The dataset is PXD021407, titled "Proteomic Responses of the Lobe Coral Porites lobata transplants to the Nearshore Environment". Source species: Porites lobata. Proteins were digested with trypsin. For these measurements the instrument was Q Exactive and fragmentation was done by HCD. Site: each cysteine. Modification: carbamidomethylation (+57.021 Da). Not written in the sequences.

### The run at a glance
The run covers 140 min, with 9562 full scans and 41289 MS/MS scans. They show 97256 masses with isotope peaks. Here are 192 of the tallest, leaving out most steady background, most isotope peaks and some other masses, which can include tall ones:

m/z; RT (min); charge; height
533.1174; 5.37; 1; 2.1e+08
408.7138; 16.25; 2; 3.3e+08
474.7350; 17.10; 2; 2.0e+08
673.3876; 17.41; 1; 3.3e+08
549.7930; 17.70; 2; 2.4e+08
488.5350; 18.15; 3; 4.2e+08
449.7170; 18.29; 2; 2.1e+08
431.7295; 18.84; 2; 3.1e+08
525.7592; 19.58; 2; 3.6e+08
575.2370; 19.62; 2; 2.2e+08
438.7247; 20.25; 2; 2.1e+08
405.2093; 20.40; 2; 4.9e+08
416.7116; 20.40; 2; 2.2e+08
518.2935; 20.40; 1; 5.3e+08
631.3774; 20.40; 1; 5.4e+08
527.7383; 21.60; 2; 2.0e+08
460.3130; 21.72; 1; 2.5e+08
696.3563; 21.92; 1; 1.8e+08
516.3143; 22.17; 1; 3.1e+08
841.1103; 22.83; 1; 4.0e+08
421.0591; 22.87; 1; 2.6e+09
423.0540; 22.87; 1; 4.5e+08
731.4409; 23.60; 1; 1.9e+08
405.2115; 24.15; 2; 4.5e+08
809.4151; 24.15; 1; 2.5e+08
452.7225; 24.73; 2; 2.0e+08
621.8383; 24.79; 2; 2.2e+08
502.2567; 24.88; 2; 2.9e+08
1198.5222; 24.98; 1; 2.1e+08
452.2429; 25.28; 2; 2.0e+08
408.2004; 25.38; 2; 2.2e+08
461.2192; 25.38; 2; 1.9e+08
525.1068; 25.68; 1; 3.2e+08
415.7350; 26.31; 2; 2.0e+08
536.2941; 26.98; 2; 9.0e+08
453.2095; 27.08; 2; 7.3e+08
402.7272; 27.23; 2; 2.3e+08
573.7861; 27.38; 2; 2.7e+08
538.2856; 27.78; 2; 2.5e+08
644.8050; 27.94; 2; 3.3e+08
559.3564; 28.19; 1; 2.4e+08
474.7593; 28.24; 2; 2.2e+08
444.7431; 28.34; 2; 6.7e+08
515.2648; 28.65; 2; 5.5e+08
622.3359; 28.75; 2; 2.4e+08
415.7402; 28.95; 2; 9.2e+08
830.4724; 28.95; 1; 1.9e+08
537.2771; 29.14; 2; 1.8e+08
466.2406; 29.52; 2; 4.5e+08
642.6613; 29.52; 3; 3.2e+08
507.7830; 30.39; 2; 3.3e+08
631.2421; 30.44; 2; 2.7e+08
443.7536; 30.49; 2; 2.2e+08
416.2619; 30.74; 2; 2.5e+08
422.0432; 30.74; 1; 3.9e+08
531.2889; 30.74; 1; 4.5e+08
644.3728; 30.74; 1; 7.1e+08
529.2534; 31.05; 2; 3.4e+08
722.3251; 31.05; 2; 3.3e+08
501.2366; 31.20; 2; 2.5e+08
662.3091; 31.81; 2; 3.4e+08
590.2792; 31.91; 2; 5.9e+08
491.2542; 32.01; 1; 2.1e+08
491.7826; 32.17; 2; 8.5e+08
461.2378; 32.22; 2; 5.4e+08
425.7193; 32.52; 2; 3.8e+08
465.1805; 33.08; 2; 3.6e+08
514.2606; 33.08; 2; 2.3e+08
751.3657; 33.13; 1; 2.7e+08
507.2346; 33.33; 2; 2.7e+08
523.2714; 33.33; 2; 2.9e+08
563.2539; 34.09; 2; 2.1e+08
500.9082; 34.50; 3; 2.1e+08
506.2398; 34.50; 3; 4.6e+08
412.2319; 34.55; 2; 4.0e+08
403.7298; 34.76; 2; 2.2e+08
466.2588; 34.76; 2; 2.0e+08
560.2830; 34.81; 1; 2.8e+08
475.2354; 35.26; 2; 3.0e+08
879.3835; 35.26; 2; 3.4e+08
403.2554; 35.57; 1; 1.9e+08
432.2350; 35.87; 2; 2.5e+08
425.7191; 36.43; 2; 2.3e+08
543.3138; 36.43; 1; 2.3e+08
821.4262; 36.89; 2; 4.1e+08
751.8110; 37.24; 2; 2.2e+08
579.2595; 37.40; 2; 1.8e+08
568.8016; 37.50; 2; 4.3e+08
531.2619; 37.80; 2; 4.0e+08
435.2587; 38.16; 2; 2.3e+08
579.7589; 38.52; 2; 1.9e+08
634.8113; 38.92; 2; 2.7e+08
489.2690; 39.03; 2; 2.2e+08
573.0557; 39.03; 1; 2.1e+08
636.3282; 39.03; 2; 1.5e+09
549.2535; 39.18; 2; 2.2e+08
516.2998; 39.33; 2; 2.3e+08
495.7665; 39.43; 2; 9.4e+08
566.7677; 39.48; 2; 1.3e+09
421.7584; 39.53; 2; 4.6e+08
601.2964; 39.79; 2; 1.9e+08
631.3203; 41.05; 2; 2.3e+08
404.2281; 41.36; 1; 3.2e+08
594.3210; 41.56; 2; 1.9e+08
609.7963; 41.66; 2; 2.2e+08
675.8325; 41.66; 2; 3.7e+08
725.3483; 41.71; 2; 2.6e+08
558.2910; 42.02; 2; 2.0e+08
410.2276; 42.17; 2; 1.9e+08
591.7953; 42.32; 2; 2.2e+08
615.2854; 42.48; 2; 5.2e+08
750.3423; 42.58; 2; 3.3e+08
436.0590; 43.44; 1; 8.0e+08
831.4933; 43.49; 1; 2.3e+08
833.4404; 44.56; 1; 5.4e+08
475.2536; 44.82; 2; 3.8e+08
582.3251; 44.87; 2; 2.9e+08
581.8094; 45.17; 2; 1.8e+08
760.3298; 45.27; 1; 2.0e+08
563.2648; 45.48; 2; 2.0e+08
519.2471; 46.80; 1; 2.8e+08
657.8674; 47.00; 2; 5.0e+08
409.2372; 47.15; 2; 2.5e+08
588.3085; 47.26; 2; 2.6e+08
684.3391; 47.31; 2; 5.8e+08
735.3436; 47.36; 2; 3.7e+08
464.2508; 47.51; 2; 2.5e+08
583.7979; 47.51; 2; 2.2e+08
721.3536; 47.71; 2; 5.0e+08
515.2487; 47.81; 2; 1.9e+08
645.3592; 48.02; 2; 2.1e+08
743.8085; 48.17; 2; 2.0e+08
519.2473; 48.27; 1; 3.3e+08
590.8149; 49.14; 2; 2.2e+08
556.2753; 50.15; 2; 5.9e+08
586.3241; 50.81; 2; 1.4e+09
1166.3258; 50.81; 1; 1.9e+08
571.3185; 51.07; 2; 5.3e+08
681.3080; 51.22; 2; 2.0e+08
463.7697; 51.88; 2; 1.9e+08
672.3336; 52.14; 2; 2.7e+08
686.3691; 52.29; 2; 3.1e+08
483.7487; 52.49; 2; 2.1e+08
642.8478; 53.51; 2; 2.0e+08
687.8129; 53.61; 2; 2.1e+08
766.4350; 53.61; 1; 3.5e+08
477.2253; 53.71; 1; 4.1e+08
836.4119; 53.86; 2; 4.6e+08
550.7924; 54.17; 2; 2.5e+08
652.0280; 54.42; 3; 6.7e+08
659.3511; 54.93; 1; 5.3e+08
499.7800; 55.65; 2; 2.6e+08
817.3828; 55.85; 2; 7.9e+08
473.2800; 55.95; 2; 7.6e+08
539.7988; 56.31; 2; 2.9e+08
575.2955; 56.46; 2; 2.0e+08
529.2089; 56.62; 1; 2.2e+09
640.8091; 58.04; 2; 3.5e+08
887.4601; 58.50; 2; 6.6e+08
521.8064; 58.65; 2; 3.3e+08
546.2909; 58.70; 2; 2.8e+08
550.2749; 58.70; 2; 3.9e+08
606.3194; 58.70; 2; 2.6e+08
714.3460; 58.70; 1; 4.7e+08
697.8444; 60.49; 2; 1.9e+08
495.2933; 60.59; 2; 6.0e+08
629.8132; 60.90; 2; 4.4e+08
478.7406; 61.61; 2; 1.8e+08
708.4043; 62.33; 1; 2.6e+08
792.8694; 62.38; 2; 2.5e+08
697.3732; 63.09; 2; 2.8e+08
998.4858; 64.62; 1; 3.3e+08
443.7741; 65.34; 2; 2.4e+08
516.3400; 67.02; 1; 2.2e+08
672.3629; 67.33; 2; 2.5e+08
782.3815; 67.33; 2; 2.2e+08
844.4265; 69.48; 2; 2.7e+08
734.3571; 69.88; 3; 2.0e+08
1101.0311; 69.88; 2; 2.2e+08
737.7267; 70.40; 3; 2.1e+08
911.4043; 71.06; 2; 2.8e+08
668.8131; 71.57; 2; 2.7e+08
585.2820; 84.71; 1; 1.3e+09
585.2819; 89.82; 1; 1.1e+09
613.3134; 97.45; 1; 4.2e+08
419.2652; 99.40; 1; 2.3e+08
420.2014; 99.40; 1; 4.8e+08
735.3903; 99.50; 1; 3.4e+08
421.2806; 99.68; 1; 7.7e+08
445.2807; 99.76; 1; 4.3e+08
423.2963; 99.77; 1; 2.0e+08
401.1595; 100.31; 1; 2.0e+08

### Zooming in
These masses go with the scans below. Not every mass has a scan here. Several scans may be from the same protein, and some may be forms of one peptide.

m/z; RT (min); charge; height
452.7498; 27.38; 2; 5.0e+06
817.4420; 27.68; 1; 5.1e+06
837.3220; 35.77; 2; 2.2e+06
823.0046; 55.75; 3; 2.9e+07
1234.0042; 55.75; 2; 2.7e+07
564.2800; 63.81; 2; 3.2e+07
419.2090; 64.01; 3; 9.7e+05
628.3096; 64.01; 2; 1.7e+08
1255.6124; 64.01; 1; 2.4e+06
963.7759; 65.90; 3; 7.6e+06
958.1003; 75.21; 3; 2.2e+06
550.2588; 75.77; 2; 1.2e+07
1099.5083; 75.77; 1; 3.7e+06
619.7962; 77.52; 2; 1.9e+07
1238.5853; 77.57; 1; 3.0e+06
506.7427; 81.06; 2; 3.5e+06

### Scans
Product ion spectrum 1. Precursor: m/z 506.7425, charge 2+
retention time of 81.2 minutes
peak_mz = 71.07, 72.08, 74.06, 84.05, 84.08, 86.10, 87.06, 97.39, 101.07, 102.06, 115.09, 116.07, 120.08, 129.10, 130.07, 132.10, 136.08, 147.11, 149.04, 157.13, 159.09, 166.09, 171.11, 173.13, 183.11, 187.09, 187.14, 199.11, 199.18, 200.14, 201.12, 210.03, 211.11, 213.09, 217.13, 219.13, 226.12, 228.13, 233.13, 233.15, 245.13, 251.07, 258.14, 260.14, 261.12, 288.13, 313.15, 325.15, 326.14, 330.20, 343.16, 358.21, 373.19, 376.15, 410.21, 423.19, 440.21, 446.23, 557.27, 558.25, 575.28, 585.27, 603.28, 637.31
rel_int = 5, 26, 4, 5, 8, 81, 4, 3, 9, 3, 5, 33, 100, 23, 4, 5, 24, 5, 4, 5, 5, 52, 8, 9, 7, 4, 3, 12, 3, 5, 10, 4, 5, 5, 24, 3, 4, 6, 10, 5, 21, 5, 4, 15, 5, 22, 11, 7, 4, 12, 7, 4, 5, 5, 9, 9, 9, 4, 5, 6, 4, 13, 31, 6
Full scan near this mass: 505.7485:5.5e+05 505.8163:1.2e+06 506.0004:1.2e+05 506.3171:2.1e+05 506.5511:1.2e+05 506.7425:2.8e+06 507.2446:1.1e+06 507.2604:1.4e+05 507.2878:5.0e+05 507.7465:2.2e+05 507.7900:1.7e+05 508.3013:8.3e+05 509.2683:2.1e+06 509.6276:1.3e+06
Rank 1: QVDPYPFF (very high, 99%)
Marked peaks: V immonium (72.08); Q-NH3 immonium (84.05); a1 (101.07); F immonium (120.08); Y immonium (136.08); y1 (166.09); a2 (200.14); b2-NH3 (211.11); int(DP) (213.09); int(PF-CO) (217.13); b2 (228.13); int(PY-CO) (233.13); int(PF) (245.13); int(PY) (261.12); y2 (313.15); b3-H2O (325.15); b3-NH3 (326.14); b3 (343.16); int(DPY) (376.15); y3 (410.21); b4-NH3 (423.19); b4 (440.21); a5 (575.28); b5-H2O (585.27); b5 (603.28)

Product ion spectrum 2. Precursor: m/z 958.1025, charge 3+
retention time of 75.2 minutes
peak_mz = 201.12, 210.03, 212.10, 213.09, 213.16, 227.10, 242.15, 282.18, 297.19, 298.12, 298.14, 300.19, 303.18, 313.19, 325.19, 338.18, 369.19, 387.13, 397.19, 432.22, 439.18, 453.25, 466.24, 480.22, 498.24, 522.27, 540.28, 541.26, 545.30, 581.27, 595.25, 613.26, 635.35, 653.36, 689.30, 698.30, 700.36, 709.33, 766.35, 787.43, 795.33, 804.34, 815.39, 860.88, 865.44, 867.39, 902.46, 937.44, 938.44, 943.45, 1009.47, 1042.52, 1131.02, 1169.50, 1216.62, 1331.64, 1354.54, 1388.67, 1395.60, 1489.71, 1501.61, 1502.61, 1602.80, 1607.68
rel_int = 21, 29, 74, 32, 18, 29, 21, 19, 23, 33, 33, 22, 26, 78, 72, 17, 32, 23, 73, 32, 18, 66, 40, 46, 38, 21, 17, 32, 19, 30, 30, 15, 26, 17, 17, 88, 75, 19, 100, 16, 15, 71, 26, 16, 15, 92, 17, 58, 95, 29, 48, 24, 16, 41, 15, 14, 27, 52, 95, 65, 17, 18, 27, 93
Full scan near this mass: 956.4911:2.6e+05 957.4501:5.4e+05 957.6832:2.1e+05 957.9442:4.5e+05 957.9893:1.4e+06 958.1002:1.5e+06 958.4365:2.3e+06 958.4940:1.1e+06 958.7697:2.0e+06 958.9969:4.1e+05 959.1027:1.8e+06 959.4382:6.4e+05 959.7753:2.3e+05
Rank 1: (-17.03)-QWVTDPNIQSLPDPECAATGQDQYR (very high, 99%)
Marked peaks: int(VT) (201.12); int(PN) (212.10); int(DP) (213.09); int(PE) (227.10); int(IQ) (242.15); b2 (298.12); int(PNI) (325.19); y2 (338.18); a3 (369.19); int(PEC) (387.13); b3 (397.19); int(PDPE) (439.18); int(PNIQ) (453.25); y3 (466.24); b4-H2O (480.22); b4 (498.24); int(PNIQS) (540.28); y4 (581.27); b5-H2O (595.25); b5 (613.26); int(PNIQSL) (653.36); y12-H2O(2+) (689.30); y12(2+) (698.30); y5 (709.33); y6 (766.35); y14-H2O(2+) (795.33); y14(2+) (804.34); y15(2+) (860.88); y7 (867.39); b8 (937.44); y8 (938.44); y9 (1009.47); y10 (1169.50); y12 (1395.60); y14 (1607.68)

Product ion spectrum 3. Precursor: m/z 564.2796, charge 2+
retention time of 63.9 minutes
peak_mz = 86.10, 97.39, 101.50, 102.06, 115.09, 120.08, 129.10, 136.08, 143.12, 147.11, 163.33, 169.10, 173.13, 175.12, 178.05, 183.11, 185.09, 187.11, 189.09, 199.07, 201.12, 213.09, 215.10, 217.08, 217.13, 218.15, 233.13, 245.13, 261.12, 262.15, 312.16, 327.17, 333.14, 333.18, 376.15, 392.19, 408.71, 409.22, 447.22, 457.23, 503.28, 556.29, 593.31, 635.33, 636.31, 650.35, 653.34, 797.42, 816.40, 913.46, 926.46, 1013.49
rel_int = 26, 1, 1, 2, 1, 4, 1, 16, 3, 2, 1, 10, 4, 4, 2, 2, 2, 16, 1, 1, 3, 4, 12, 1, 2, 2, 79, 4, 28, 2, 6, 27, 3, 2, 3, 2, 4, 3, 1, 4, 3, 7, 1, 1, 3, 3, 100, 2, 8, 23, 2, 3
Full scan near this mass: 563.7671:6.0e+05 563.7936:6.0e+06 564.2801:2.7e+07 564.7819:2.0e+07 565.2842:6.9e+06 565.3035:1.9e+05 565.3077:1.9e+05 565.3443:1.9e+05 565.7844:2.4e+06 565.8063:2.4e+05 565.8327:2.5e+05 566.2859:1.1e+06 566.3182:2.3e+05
Rank 1: VDPYPFFSR (very high, 99%)
Marked peaks: F immonium (120.08); Y immonium (136.08); y1 (175.12); int(DP-CO) (185.09); a2 (187.11); int(DP) (213.09); b2 (215.10); int(PF-CO) (217.13); int(PY-CO) (233.13); int(PF) (245.13); int(PY) (261.12); y2 (262.15); b3 (312.16); y5(2+) (327.17); int(DPY) (376.15); y3-NH3 (392.19); y6(2+) (408.71); y3 (409.22); y7(2+) (457.23); y4 (556.29); y5-H2O (635.33); y5-NH3 (636.31); y5 (653.34); y6 (816.40); y7 (913.46)

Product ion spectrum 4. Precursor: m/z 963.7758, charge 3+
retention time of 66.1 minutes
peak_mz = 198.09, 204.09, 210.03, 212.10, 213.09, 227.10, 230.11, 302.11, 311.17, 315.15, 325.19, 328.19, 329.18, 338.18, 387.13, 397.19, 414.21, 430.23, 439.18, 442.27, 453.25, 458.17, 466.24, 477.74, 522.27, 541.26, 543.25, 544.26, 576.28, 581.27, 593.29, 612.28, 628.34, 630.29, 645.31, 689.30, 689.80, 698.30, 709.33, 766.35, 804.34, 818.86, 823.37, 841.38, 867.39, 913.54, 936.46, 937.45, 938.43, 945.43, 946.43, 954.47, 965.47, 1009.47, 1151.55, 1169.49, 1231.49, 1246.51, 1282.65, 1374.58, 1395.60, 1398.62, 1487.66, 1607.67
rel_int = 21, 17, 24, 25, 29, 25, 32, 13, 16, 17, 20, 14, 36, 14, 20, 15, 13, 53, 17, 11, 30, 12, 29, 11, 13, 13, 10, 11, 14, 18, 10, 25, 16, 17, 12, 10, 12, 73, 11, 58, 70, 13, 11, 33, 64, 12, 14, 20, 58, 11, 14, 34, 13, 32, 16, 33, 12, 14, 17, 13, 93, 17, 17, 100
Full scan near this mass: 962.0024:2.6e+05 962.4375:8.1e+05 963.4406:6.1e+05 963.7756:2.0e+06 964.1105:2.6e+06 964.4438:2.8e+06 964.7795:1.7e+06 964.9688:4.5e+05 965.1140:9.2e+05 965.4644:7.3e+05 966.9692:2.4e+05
Relative to scan 2, the neutral mass is about 17.02 Da heavier. The peaks in common include scan 2's y7, y8, y9, y10, y12, y12(2+), y14 and y14(2+). Shifted by that mass: that scan's b2 to 315.15, b3 to 414.21, b5 to 630.29, b8 to 954.47.
Rank 1: QWVTDPNIQSLPDPECAATGQDQYR (very high, 99%)
Marked peaks: int(PN) (212.10); int(DP) (213.09); int(PE) (227.10); int(ATG) (230.11); int(IQS-H2O) (311.17); b2 (315.15); int(PNI) (325.19); int(IQS) (329.18); y2 (338.18); int(PEC) (387.13); b3-NH3 (397.19); b3 (414.21); int(PDPE) (439.18); int(IQSL) (442.27); int(PNIQ) (453.25); int(PECA) (458.17); y3 (466.24); y4 (581.27); b5-H2O (612.28); b5 (630.29); y12-H2O(2+) (689.30); y12-NH3(2+) (689.80); y12(2+) (698.30); y5 (709.33); y6 (766.35); y14(2+) (804.34); b7-H2O (823.37); b7 (841.38); y7 (867.39); b8-H2O (936.46); b8-NH3 (937.45); y8 (938.43); b8 (954.47); y9 (1009.47); b10-H2O (1151.55); y10 (1169.49); b11 (1282.65); y12 (1395.60); y14 (1607.67)

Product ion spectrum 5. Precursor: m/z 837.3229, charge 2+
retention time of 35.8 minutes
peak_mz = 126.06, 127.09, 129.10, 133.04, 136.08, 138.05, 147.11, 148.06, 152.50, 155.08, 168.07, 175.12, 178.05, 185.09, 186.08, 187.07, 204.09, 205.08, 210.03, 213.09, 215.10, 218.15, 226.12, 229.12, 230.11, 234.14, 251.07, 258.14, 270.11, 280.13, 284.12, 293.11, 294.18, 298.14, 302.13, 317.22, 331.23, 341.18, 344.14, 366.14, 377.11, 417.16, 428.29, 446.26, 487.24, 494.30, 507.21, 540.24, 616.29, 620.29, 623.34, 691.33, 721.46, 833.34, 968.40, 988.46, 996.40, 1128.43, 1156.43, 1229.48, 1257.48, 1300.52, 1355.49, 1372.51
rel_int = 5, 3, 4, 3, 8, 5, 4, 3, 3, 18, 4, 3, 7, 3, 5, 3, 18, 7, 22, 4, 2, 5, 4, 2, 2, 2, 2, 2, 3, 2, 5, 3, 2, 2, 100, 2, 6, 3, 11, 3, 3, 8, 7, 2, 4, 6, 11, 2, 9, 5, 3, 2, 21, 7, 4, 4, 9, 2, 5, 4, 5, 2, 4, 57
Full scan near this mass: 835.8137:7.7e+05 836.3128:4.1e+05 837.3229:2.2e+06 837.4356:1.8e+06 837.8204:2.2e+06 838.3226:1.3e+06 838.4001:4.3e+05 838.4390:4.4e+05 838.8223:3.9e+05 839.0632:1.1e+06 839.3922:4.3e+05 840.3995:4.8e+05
Rank 1: RGCIEGCYCTDPGE (very high, 99%)
Marked peaks: int(PG-CO) (127.09); C(cam) immonium (133.04); Y immonium (136.08); y1 (148.06); int(PG) (155.08); int(DP-CO) (185.09); y2-H2O (187.07); y2 (205.08); int(DP) (213.09); int(DPG) (270.11); y3-H2O (284.12); y3 (302.13); int(CTD) (377.11); y4 (417.16); b4 (487.24); b5 (616.29); b7 (833.34); a8 (968.40); b8 (996.40); a9 (1128.43); b9 (1156.43); a10 (1229.48); b10 (1257.48); b11-NH3 (1355.49); b11 (1372.51)

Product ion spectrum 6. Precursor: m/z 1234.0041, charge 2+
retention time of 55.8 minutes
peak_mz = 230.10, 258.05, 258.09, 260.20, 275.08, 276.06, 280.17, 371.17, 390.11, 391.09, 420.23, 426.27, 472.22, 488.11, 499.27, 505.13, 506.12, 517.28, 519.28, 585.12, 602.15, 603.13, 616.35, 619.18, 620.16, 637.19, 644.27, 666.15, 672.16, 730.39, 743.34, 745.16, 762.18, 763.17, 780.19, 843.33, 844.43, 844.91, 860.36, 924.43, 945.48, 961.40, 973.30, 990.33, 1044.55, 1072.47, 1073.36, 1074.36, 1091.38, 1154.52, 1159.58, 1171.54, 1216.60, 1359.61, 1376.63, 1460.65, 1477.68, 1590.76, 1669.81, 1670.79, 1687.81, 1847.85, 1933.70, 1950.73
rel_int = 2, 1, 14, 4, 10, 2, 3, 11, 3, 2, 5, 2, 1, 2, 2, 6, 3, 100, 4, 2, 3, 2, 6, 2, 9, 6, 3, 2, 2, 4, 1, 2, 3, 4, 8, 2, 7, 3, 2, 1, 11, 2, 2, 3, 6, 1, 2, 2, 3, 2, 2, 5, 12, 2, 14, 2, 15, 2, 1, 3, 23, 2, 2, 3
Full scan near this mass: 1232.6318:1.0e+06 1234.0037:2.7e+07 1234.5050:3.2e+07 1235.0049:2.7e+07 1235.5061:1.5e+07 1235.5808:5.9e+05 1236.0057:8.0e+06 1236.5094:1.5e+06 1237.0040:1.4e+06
Rank 1: NCDDDCPLTCGDVTNNVPCIK (very high, 99%)
Marked peaks: int(CP-CO) (230.10); b2-NH3 (258.05); int(CP) (258.09); y2 (260.20); b2 (275.08); int(CD) (276.06); int(CPL) (371.17); b3 (390.11); int(CDD) (391.09); y3 (420.23); int(CPLT) (472.22); b4-NH3 (488.11); y4-H2O (499.27); b4 (505.13); int(CDDD) (506.12); y4 (517.28); b5-H2O (602.15); b5-NH3 (603.13); y5 (616.35); b5 (620.16); int(PLTCGD) (644.27); y6 (730.39); b6-H2O (762.18); b6-NH3 (763.17); b6 (780.19); y7 (844.43); y16(2+) (924.43); y8 (945.48); b8-NH3 (973.30); b8 (990.33); y9 (1044.55); b9-H2O (1073.36); b9-H2O+i (1074.36); b9 (1091.38); y10 (1159.58); y11 (1216.60); y12-NH3 (1359.61); y12 (1376.63); y13-NH3 (1460.65); y13 (1477.68); y14 (1590.76); y15-H2O (1669.81); y15-NH3 (1670.79); y15 (1687.81); y16 (1847.85); b17-NH3 (1933.70); b17 (1950.73)

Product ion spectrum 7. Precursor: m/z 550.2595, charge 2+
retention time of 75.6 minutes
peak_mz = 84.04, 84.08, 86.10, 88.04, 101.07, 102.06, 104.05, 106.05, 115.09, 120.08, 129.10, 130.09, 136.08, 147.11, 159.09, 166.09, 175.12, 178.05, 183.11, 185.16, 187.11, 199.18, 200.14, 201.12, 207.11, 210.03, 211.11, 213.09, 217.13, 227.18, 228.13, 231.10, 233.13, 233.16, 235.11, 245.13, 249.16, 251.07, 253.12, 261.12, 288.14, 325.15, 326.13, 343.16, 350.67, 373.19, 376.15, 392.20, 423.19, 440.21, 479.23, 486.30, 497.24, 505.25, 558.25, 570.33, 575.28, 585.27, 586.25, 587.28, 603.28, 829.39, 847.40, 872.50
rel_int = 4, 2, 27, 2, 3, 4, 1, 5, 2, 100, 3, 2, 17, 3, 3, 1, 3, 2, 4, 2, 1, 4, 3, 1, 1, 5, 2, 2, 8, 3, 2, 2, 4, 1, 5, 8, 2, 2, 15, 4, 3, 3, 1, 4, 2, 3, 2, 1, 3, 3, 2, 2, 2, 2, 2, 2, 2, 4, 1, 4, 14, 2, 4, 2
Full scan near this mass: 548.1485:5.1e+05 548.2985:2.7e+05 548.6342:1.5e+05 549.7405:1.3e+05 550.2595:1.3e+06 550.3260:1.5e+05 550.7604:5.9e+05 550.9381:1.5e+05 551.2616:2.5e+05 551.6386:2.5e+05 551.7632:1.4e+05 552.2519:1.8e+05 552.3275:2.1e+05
Compared with scan 1, the neutral mass is about 87.03 Da heavier. Shared peaks include that scan's b2, b3, b4 and b5. Shifted by that mass: scan 1's y1 to 253.12 (y2 here), y3 to 497.24 (y4 here).
Rank 1: QVDPYPFFS (very high, 99%)
Marked peaks: Q-NH3 immonium (84.04); y1-H2O (88.04); a1 (101.07); y1 (106.05); F immonium (120.08); Y immonium (136.08); a2 (200.14); b2-NH3 (211.11); int(DP) (213.09); int(PF-CO) (217.13); b2 (228.13); int(PY-CO) (233.13); y2-H2O (235.11); int(PF) (245.13); y2 (253.12); int(PY) (261.12); b3-H2O (325.15); b3-NH3 (326.13); b3 (343.16); int(DPY) (376.15); int(PFF) (392.20); b4-NH3 (423.19); b4 (440.21); y4-H2O (479.23); y4 (497.24); int(PYPF) (505.25); a5 (575.28); b5-H2O (585.27); b5-NH3 (586.25); b5 (603.28); b7-H2O (829.39); b7 (847.40)

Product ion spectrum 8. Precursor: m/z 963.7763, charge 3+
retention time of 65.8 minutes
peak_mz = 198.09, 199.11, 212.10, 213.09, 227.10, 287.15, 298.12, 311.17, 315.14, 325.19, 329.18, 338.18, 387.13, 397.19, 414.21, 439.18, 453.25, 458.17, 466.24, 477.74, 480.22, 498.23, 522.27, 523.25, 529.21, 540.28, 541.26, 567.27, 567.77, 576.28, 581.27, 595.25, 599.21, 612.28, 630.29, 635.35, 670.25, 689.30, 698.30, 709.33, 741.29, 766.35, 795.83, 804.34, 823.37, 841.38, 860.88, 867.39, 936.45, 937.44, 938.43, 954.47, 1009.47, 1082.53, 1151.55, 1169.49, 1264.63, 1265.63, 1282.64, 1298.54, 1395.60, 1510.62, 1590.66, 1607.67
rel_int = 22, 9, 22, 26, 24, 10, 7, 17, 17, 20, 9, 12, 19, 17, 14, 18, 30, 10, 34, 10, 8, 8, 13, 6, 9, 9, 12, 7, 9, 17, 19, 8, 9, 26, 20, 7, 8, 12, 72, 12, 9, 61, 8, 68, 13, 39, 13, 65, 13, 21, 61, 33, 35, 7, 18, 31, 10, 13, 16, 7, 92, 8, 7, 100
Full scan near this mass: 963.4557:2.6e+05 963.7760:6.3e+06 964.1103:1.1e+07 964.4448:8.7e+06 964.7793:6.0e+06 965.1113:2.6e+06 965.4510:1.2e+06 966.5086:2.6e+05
Same precursor as scan 4 and at about the same time. The peaks in common include that scan's y7, y8, y9, y10, y12, y12(2+), y14 and y14(2+).
Rank 1: QWVTDPNIQSLPDPECAATGQDQYR (very high, 99%)
Marked peaks: int(PE-CO) (199.11); int(PN) (212.10); int(DP) (213.09); int(PE) (227.10); a2 (287.15); b2-NH3 (298.12); int(IQS-H2O) (311.17); b2 (315.14); int(PNI) (325.19); int(IQS) (329.18); y2 (338.18); int(PEC) (387.13); b3-NH3 (397.19); b3 (414.21); int(PDPE) (439.18); int(PNIQ) (453.25); int(PECA) (458.17); y3 (466.24); b4-NH3 (498.23); int(PECAA) (529.21); int(PNIQS) (540.28); y4 (581.27); int(PDPEC) (599.21); b5-H2O (612.28); b5 (630.29); int(PDPECA) (670.25); y12-H2O(2+) (689.30); y12(2+) (698.30); y5 (709.33); y6 (766.35); y14-NH3(2+) (795.83); y14(2+) (804.34); b7-H2O (823.37); b7 (841.38); y15(2+) (860.88); y7 (867.39); b8-H2O (936.45); b8-NH3 (937.44); y8 (938.43); b8 (954.47); y9 (1009.47); b9 (1082.53); b10-H2O (1151.55); y10 (1169.49); b11-H2O (1264.63); b11-H2O+i (1265.63); b11 (1282.64); y11 (1298.54); y12 (1395.60); y13 (1510.62); y14-NH3 (1590.66); y14 (1607.67)

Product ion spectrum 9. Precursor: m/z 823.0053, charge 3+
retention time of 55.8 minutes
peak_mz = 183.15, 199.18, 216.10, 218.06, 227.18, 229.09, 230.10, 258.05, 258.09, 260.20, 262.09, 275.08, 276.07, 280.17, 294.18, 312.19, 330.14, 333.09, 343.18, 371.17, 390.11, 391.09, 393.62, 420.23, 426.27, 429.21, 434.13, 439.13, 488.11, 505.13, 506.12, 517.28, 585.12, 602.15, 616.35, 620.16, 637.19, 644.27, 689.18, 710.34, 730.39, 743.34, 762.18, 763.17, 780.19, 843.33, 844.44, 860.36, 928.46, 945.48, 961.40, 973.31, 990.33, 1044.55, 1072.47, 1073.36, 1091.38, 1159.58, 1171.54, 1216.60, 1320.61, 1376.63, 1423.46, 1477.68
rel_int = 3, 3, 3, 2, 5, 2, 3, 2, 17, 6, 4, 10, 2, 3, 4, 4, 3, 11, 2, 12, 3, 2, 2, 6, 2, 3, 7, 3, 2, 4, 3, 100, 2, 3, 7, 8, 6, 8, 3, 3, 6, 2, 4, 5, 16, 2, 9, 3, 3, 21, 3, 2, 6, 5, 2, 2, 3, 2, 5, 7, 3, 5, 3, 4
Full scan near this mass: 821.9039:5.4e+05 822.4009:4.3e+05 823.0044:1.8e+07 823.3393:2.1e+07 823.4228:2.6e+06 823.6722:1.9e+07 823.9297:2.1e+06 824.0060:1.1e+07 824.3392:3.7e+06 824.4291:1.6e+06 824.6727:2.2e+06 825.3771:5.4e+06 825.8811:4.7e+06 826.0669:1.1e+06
Same neutral mass as scan 6, in a different charge state and at about the same time. The peaks in common include that scan's y6, y7, y8, y9, y10, y11, y12 and y13.
Rank 1: NCDDDCPLTCGDVTNNVPCIK (very high, 99%)
Marked peaks: int(TN) (216.10); int(CG) (218.06); int(NN) (229.09); int(CP-CO) (230.10); b2-NH3 (258.05); int(CP) (258.09); y2 (260.20); int(TC) (262.09); b2 (275.08); int(CD) (276.07); int(PLT-H2O) (294.18); int(PLT) (312.19); int(TNN) (330.14); int(CGD) (333.09); int(CPL) (371.17); b3 (390.11); int(CDD) (391.09); y3 (420.23); int(VTNN) (429.21); int(TCGD) (434.13); b4-NH3 (488.11); b4 (505.13); int(CDDD) (506.12); y4 (517.28); b5-H2O (602.15); y5 (616.35); b5 (620.16); int(PLTCGD) (644.27); y6 (730.39); b6-H2O (762.18); b6-NH3 (763.17); b6 (780.19); y7 (844.44); y8-NH3 (928.46); y8 (945.48); b8-NH3 (973.31); b8 (990.33); y9 (1044.55); b9-H2O (1073.36); b9 (1091.38); y10 (1159.58); y11 (1216.60); y12 (1376.63); b12 (1423.46); y13 (1477.68)

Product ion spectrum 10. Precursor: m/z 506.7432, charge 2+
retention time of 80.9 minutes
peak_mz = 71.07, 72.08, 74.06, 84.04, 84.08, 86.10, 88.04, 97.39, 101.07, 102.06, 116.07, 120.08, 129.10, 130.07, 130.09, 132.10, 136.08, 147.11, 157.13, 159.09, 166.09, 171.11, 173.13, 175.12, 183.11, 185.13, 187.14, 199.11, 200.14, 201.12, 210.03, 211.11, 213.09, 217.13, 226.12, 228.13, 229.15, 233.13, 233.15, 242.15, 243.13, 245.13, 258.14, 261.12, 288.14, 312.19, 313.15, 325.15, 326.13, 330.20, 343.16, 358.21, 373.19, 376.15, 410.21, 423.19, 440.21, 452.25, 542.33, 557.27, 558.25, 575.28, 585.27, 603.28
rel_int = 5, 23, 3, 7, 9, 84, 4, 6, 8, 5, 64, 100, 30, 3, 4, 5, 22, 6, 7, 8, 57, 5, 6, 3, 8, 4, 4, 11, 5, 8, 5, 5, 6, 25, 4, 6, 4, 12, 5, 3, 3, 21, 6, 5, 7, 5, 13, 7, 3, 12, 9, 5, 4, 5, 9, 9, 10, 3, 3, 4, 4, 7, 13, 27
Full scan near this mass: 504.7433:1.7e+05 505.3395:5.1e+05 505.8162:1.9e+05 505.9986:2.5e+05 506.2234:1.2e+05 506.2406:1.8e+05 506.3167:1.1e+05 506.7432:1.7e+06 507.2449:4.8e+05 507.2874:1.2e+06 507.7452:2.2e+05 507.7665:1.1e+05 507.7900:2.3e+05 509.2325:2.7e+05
The same precursor as scan 1 and at about the same time. Shared peaks include that scan's b2, b3, b4, b5, y1, y2 and y3.
Rank 1: QVDPYPFF (very high, 99%)
Marked peaks: V immonium (72.08); Q-NH3 immonium (84.04); D immonium (88.04); a1 (101.07); F immonium (120.08); Y immonium (136.08); y1 (166.09); a2 (200.14); b2-NH3 (211.11); int(DP) (213.09); int(PF-CO) (217.13); b2 (228.13); int(PY-CO) (233.13); int(PF) (245.13); int(PY) (261.12); y2 (313.15); b3-H2O (325.15); b3-NH3 (326.13); b3 (343.16); int(DPY) (376.15); y3 (410.21); b4-NH3 (423.19); b4 (440.21); a5 (575.28); b5-H2O (585.27); b5 (603.28)

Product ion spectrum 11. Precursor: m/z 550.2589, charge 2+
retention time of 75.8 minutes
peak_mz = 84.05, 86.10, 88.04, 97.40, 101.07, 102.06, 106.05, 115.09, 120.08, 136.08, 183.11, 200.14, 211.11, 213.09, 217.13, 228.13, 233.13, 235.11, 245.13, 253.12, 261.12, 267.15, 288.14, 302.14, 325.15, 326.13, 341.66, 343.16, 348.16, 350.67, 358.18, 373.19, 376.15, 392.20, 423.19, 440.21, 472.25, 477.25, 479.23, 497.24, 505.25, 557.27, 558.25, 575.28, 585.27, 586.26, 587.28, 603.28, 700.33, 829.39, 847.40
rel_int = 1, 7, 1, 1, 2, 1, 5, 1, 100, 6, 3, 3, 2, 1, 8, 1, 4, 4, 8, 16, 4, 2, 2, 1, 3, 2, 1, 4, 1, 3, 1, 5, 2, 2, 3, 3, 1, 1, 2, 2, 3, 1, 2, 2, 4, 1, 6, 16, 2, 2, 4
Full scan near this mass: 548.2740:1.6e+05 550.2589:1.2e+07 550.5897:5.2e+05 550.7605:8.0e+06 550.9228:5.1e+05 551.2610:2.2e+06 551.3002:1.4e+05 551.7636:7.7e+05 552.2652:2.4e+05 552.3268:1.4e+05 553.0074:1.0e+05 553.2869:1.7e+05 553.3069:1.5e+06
The same precursor as scan 7 and at about the same time. Recurring here: scan 7's b2, b3, b4, b5, b7, y1, y2 and y4.
Rank 1: QVDPYPFFS (very high, 99%)
Marked peaks: Q-NH3 immonium (84.05); y1-H2O (88.04); a1 (101.07); y1 (106.05); F immonium (120.08); Y immonium (136.08); a2 (200.14); b2-NH3 (211.11); int(DP) (213.09); int(PF-CO) (217.13); b2 (228.13); int(PY-CO) (233.13); y2-H2O (235.11); int(PF) (245.13); y2 (253.12); int(PY) (261.12); b3-H2O (325.15); b3-NH3 (326.13); b3 (343.16); int(PYP) (358.18); int(DPY) (376.15); int(PFF) (392.20); b4-NH3 (423.19); b4 (440.21); y4-H2O (479.23); y4 (497.24); int(PYPF) (505.25); a5 (575.28); b5-H2O (585.27); b5-NH3 (586.26); b5 (603.28); b6 (700.33); b7-H2O (829.39); b7 (847.40)

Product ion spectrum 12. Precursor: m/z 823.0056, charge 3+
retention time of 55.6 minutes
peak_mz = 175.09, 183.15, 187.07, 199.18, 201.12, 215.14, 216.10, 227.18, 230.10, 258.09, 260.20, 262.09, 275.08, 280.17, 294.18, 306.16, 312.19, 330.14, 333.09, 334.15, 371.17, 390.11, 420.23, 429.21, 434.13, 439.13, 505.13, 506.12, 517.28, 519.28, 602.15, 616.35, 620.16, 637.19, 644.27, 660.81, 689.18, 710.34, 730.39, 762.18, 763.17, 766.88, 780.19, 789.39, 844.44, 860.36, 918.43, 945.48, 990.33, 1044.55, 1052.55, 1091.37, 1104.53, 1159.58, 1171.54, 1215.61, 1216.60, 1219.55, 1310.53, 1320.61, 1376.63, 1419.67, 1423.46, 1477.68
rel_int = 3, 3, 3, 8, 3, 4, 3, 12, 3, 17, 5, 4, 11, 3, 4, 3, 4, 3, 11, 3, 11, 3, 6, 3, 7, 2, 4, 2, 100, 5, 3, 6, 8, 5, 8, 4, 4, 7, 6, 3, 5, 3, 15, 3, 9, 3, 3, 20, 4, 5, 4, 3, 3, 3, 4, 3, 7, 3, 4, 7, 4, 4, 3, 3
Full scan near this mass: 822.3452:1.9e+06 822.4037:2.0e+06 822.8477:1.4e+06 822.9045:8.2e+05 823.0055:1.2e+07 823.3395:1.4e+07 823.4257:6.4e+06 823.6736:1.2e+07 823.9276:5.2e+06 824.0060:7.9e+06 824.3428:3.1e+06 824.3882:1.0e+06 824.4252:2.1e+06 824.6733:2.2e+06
The same precursor as scan 9 and at about the same time. The peaks in common include scan 9's y6, y7, y8, y9, y10, y11, y12 and y13.
Rank 1: NCDDDCPLTCGDVTNNVPCIK (very high, 99%)
Marked peaks: int(VT) (201.12); int(LT) (215.14); int(TN) (216.10); int(CP-CO) (230.10); int(CP) (258.09); y2 (260.20); int(TC) (262.09); b2 (275.08); int(PLT-H2O) (294.18); int(PLT) (312.19); int(TNN) (330.14); int(CGD) (333.09); int(CPL) (371.17); b3 (390.11); y3 (420.23); int(VTNN) (429.21); int(TCGD) (434.13); b4 (505.13); int(CDDD) (506.12); y4 (517.28); b5-H2O (602.15); y5 (616.35); b5 (620.16); int(PLTCGD) (644.27); y6 (730.39); b6-H2O (762.18); b6-NH3 (763.17); b6 (780.19); y7 (844.44); y8 (945.48); b8 (990.33); y9 (1044.55); b9 (1091.37); y10 (1159.58); y11 (1216.60); y12 (1376.63); b12 (1423.46); y13 (1477.68)

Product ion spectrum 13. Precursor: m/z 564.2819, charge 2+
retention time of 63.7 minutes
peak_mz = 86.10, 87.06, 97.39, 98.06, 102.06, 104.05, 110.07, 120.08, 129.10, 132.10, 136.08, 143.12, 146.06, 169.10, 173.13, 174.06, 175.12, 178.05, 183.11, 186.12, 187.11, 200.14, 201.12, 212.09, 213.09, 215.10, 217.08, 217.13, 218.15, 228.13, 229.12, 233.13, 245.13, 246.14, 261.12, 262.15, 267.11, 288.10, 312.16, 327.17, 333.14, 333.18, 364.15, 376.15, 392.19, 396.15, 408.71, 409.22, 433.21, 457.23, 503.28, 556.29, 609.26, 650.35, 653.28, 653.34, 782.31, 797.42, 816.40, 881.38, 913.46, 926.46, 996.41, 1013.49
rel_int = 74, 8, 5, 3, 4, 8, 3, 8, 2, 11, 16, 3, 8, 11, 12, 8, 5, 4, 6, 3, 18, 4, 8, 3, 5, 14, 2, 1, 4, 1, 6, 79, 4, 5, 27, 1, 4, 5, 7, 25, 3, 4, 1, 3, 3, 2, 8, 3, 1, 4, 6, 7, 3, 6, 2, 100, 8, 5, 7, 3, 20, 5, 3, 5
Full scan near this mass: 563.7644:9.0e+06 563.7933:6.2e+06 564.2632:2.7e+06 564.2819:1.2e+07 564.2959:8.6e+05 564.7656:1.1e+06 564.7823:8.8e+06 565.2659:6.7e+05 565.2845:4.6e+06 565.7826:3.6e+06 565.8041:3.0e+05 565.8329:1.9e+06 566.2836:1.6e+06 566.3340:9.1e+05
Same precursor as scan 3 and at about the same time. The peaks in common include that scan's y3, y4, y5, y5(2+), y6, y6(2+), y7 and y7(2+).
Rank 1: VDPYPFFSR (very high, 99%)
Marked peaks: F immonium (120.08); Y immonium (136.08); y1 (175.12); a2 (187.11); b2 (215.10); y2 (262.15); b3 (312.16); y5(2+) (327.17); int(DPY) (376.15); y3-NH3 (392.19); y6(2+) (408.71); y3 (409.22); y7(2+) (457.23); y4 (556.29); y5 (653.34); y6 (816.40); y7 (913.46)

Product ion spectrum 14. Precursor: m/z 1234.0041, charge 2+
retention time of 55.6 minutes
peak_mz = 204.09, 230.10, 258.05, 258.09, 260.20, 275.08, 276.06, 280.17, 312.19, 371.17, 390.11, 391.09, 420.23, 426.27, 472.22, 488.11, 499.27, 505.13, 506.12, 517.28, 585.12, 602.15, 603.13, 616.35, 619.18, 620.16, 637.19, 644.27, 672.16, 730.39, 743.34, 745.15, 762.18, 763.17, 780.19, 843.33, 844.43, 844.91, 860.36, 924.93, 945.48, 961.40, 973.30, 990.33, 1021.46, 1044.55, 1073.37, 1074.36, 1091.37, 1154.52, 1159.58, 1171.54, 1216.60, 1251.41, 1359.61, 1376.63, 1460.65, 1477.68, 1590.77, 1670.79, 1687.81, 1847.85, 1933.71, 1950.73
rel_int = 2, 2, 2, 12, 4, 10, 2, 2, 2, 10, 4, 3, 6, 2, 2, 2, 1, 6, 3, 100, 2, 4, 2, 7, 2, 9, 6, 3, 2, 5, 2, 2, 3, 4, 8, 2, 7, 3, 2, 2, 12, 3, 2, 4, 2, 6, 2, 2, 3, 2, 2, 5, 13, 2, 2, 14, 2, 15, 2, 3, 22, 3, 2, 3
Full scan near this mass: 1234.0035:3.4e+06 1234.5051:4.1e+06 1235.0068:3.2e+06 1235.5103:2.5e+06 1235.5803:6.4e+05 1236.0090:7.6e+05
Same precursor as scan 6 and at about the same time. The peaks in common include scan 6's y9, y10, y11, y12, y13, y14, y15 and y16.
Rank 1: NCDDDCPLTCGDVTNNVPCIK (very high, 99%)
Marked peaks: int(CP-CO) (230.10); b2-NH3 (258.05); int(CP) (258.09); y2 (260.20); b2 (275.08); int(CD) (276.06); int(PLT) (312.19); int(CPL) (371.17); b3 (390.11); int(CDD) (391.09); y3 (420.23); int(CPLT) (472.22); b4-NH3 (488.11); y4-H2O (499.27); b4 (505.13); int(CDDD) (506.12); y4 (517.28); b5-H2O (602.15); b5-NH3 (603.13); y5 (616.35); b5 (620.16); int(PLTCGD) (644.27); y6 (730.39); b6-H2O (762.18); b6-NH3 (763.17); b6 (780.19); y7 (844.43); y8 (945.48); b8-NH3 (973.30); b8 (990.33); y9 (1044.55); b9-H2O (1073.37); b9-NH3 (1074.36); b9 (1091.37); y10 (1159.58); y11 (1216.60); b10 (1251.41); y12-NH3 (1359.61); y12 (1376.63); y13-NH3 (1460.65); y13 (1477.68); y14 (1590.77); y15-NH3 (1670.79); y15 (1687.81); y16 (1847.85); b17-NH3 (1933.71); b17 (1950.73)

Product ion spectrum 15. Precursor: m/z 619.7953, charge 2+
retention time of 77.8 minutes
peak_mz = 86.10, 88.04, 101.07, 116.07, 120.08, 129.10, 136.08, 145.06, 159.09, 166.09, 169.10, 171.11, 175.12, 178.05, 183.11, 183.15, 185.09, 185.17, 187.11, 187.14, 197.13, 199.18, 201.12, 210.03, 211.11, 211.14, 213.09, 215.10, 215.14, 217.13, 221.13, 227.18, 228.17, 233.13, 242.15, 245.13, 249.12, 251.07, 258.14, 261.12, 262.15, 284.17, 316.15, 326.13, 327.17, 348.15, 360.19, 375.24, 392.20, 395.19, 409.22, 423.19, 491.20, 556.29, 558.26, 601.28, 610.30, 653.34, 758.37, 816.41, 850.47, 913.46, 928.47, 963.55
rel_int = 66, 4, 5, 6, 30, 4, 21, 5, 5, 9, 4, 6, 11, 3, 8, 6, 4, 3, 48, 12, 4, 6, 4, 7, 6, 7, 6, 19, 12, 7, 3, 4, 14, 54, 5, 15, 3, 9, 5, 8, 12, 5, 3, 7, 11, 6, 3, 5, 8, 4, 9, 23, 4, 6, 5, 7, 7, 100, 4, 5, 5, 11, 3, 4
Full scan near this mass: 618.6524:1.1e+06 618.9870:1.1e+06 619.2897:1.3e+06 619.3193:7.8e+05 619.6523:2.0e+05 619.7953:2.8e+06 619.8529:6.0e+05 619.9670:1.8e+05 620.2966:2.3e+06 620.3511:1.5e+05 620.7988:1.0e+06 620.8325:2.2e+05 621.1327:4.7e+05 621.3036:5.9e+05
Against scan 13, the neutral mass is about 111.03 Da heavier. Shared peaks include that scan's y1, y2, y3, y4, y5, y5(2+), y6 and y7. Moved by the same mass: that scan's b2 to 326.13 (b3 here), b3 to 423.19 (b4 here).
Rank 1: (-17.03)-QVDPYPFFSR (very high, 99%)
Marked peaks: D immonium (88.04); Q immonium (101.07); F immonium (120.08); Y immonium (136.08); y1 (175.12); a2 (183.11); b2 (211.11); y2 (262.15); b3 (326.13); y5(2+) (327.17); y3-NH3 (392.20); a4 (395.19); y3 (409.22); b4 (423.19); y4 (556.29); y5 (653.34); y6 (816.41); y7 (913.46)

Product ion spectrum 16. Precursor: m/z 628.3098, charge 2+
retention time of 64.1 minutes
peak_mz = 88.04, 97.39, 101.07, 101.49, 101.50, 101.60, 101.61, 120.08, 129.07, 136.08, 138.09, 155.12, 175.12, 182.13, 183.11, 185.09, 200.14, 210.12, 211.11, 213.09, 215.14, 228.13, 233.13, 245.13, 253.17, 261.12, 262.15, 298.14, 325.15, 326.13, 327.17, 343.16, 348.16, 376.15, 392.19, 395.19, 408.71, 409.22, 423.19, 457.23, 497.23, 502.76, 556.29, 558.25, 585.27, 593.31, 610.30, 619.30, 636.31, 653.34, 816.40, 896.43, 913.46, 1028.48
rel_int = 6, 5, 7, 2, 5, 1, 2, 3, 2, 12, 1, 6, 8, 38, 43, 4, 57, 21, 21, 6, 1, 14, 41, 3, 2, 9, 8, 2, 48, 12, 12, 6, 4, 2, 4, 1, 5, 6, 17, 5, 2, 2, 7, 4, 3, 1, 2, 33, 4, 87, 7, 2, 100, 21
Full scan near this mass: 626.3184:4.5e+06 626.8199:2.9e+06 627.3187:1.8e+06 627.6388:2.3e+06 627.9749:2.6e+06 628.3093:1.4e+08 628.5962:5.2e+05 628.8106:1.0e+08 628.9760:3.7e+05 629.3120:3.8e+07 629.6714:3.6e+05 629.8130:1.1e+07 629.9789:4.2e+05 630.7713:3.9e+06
Against scan 15, this peptide measures about 17.03 Da heavier. The peaks in common include that scan's y1, y2, y3, y4, y5, y5(2+), y6 and y7. Shifted by that mass: scan 15's b2 to 228.13, b3 to 343.16.
Rank 1: QVDPYPFFSR (very high, 99%)
Marked peaks: D immonium (88.04); a1 (101.07); F immonium (120.08); Y immonium (136.08); y1 (175.12); int(DP-CO) (185.09); a2 (200.14); b2-H2O (210.12); b2-NH3 (211.11); int(DP) (213.09); b2 (228.13); int(PY-CO) (233.13); y2-NH3 (245.13); int(PY) (261.12); y2 (262.15); b3-H2O (325.15); b3-NH3 (326.13); y5(2+) (327.17); b3 (343.16); int(DPY) (376.15); y3-NH3 (392.19); y6(2+) (408.71); y3 (409.22); b4-NH3 (423.19); y7(2+) (457.23); y4 (556.29); b5-H2O (585.27); precursor-H2O(2+) (619.30); y5-NH3 (636.31); y5 (653.34); y6 (816.40); y7-NH3 (896.43); y7 (913.46); y8 (1028.48)

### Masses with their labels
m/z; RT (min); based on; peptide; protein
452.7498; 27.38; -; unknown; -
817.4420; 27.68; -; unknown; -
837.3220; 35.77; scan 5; RGCIEGCYCTDPGE; Uncharacterized protein (A0ABN8NZN7)
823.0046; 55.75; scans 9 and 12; NCDDDCPLTCGDVTNNVPCIK; Uncharacterized protein (A0ABN8NZN7)
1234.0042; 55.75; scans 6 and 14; NCDDDCPLTCGDVTNNVPCIK; Uncharacterized protein (A0ABN8NZN7)
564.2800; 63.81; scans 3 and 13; VDPYPFFSR; Uncharacterized protein (A0ABN8NZN7)
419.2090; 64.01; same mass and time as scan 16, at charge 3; QVDPYPFFSR; Uncharacterized protein (A0ABN8NZN7)
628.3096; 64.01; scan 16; QVDPYPFFSR; Uncharacterized protein (A0ABN8NZN7)
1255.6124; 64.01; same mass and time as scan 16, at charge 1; QVDPYPFFSR; Uncharacterized protein (A0ABN8NZN7)
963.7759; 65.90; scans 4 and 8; QWVTDPNIQSLPDPECAATGQDQYR; Uncharacterized protein (A0ABN8NZN7)
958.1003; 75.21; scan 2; (-17.03)-QWVTDPNIQSLPDPECAATGQDQYR; Uncharacterized protein (A0ABN8NZN7)
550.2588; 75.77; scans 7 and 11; QVDPYPFFS; Uncharacterized protein (A0ABN8NZN7)
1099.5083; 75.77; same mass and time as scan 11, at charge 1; QVDPYPFFS; Uncharacterized protein (A0ABN8NZN7)
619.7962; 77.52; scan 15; (-17.03)-QVDPYPFFSR; Uncharacterized protein (A0ABN8NZN7)
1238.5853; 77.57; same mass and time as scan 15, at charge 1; (-17.03)-QVDPYPFFSR; Uncharacterized protein (A0ABN8NZN7)
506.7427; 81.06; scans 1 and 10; QVDPYPFF; Uncharacterized protein (A0ABN8NZN7)

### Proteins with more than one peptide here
- Scans 1, 2, 3, 4, 5, 6, 7, 8, 9, 10, 11, 12, 13, 14, 15 and 16: 7 peptides of Uncharacterized protein (PLOB_00033580, A0ABN8NZN7). These scans cover residues 744-753, 806-840 and 938-962 of its 1965 residues.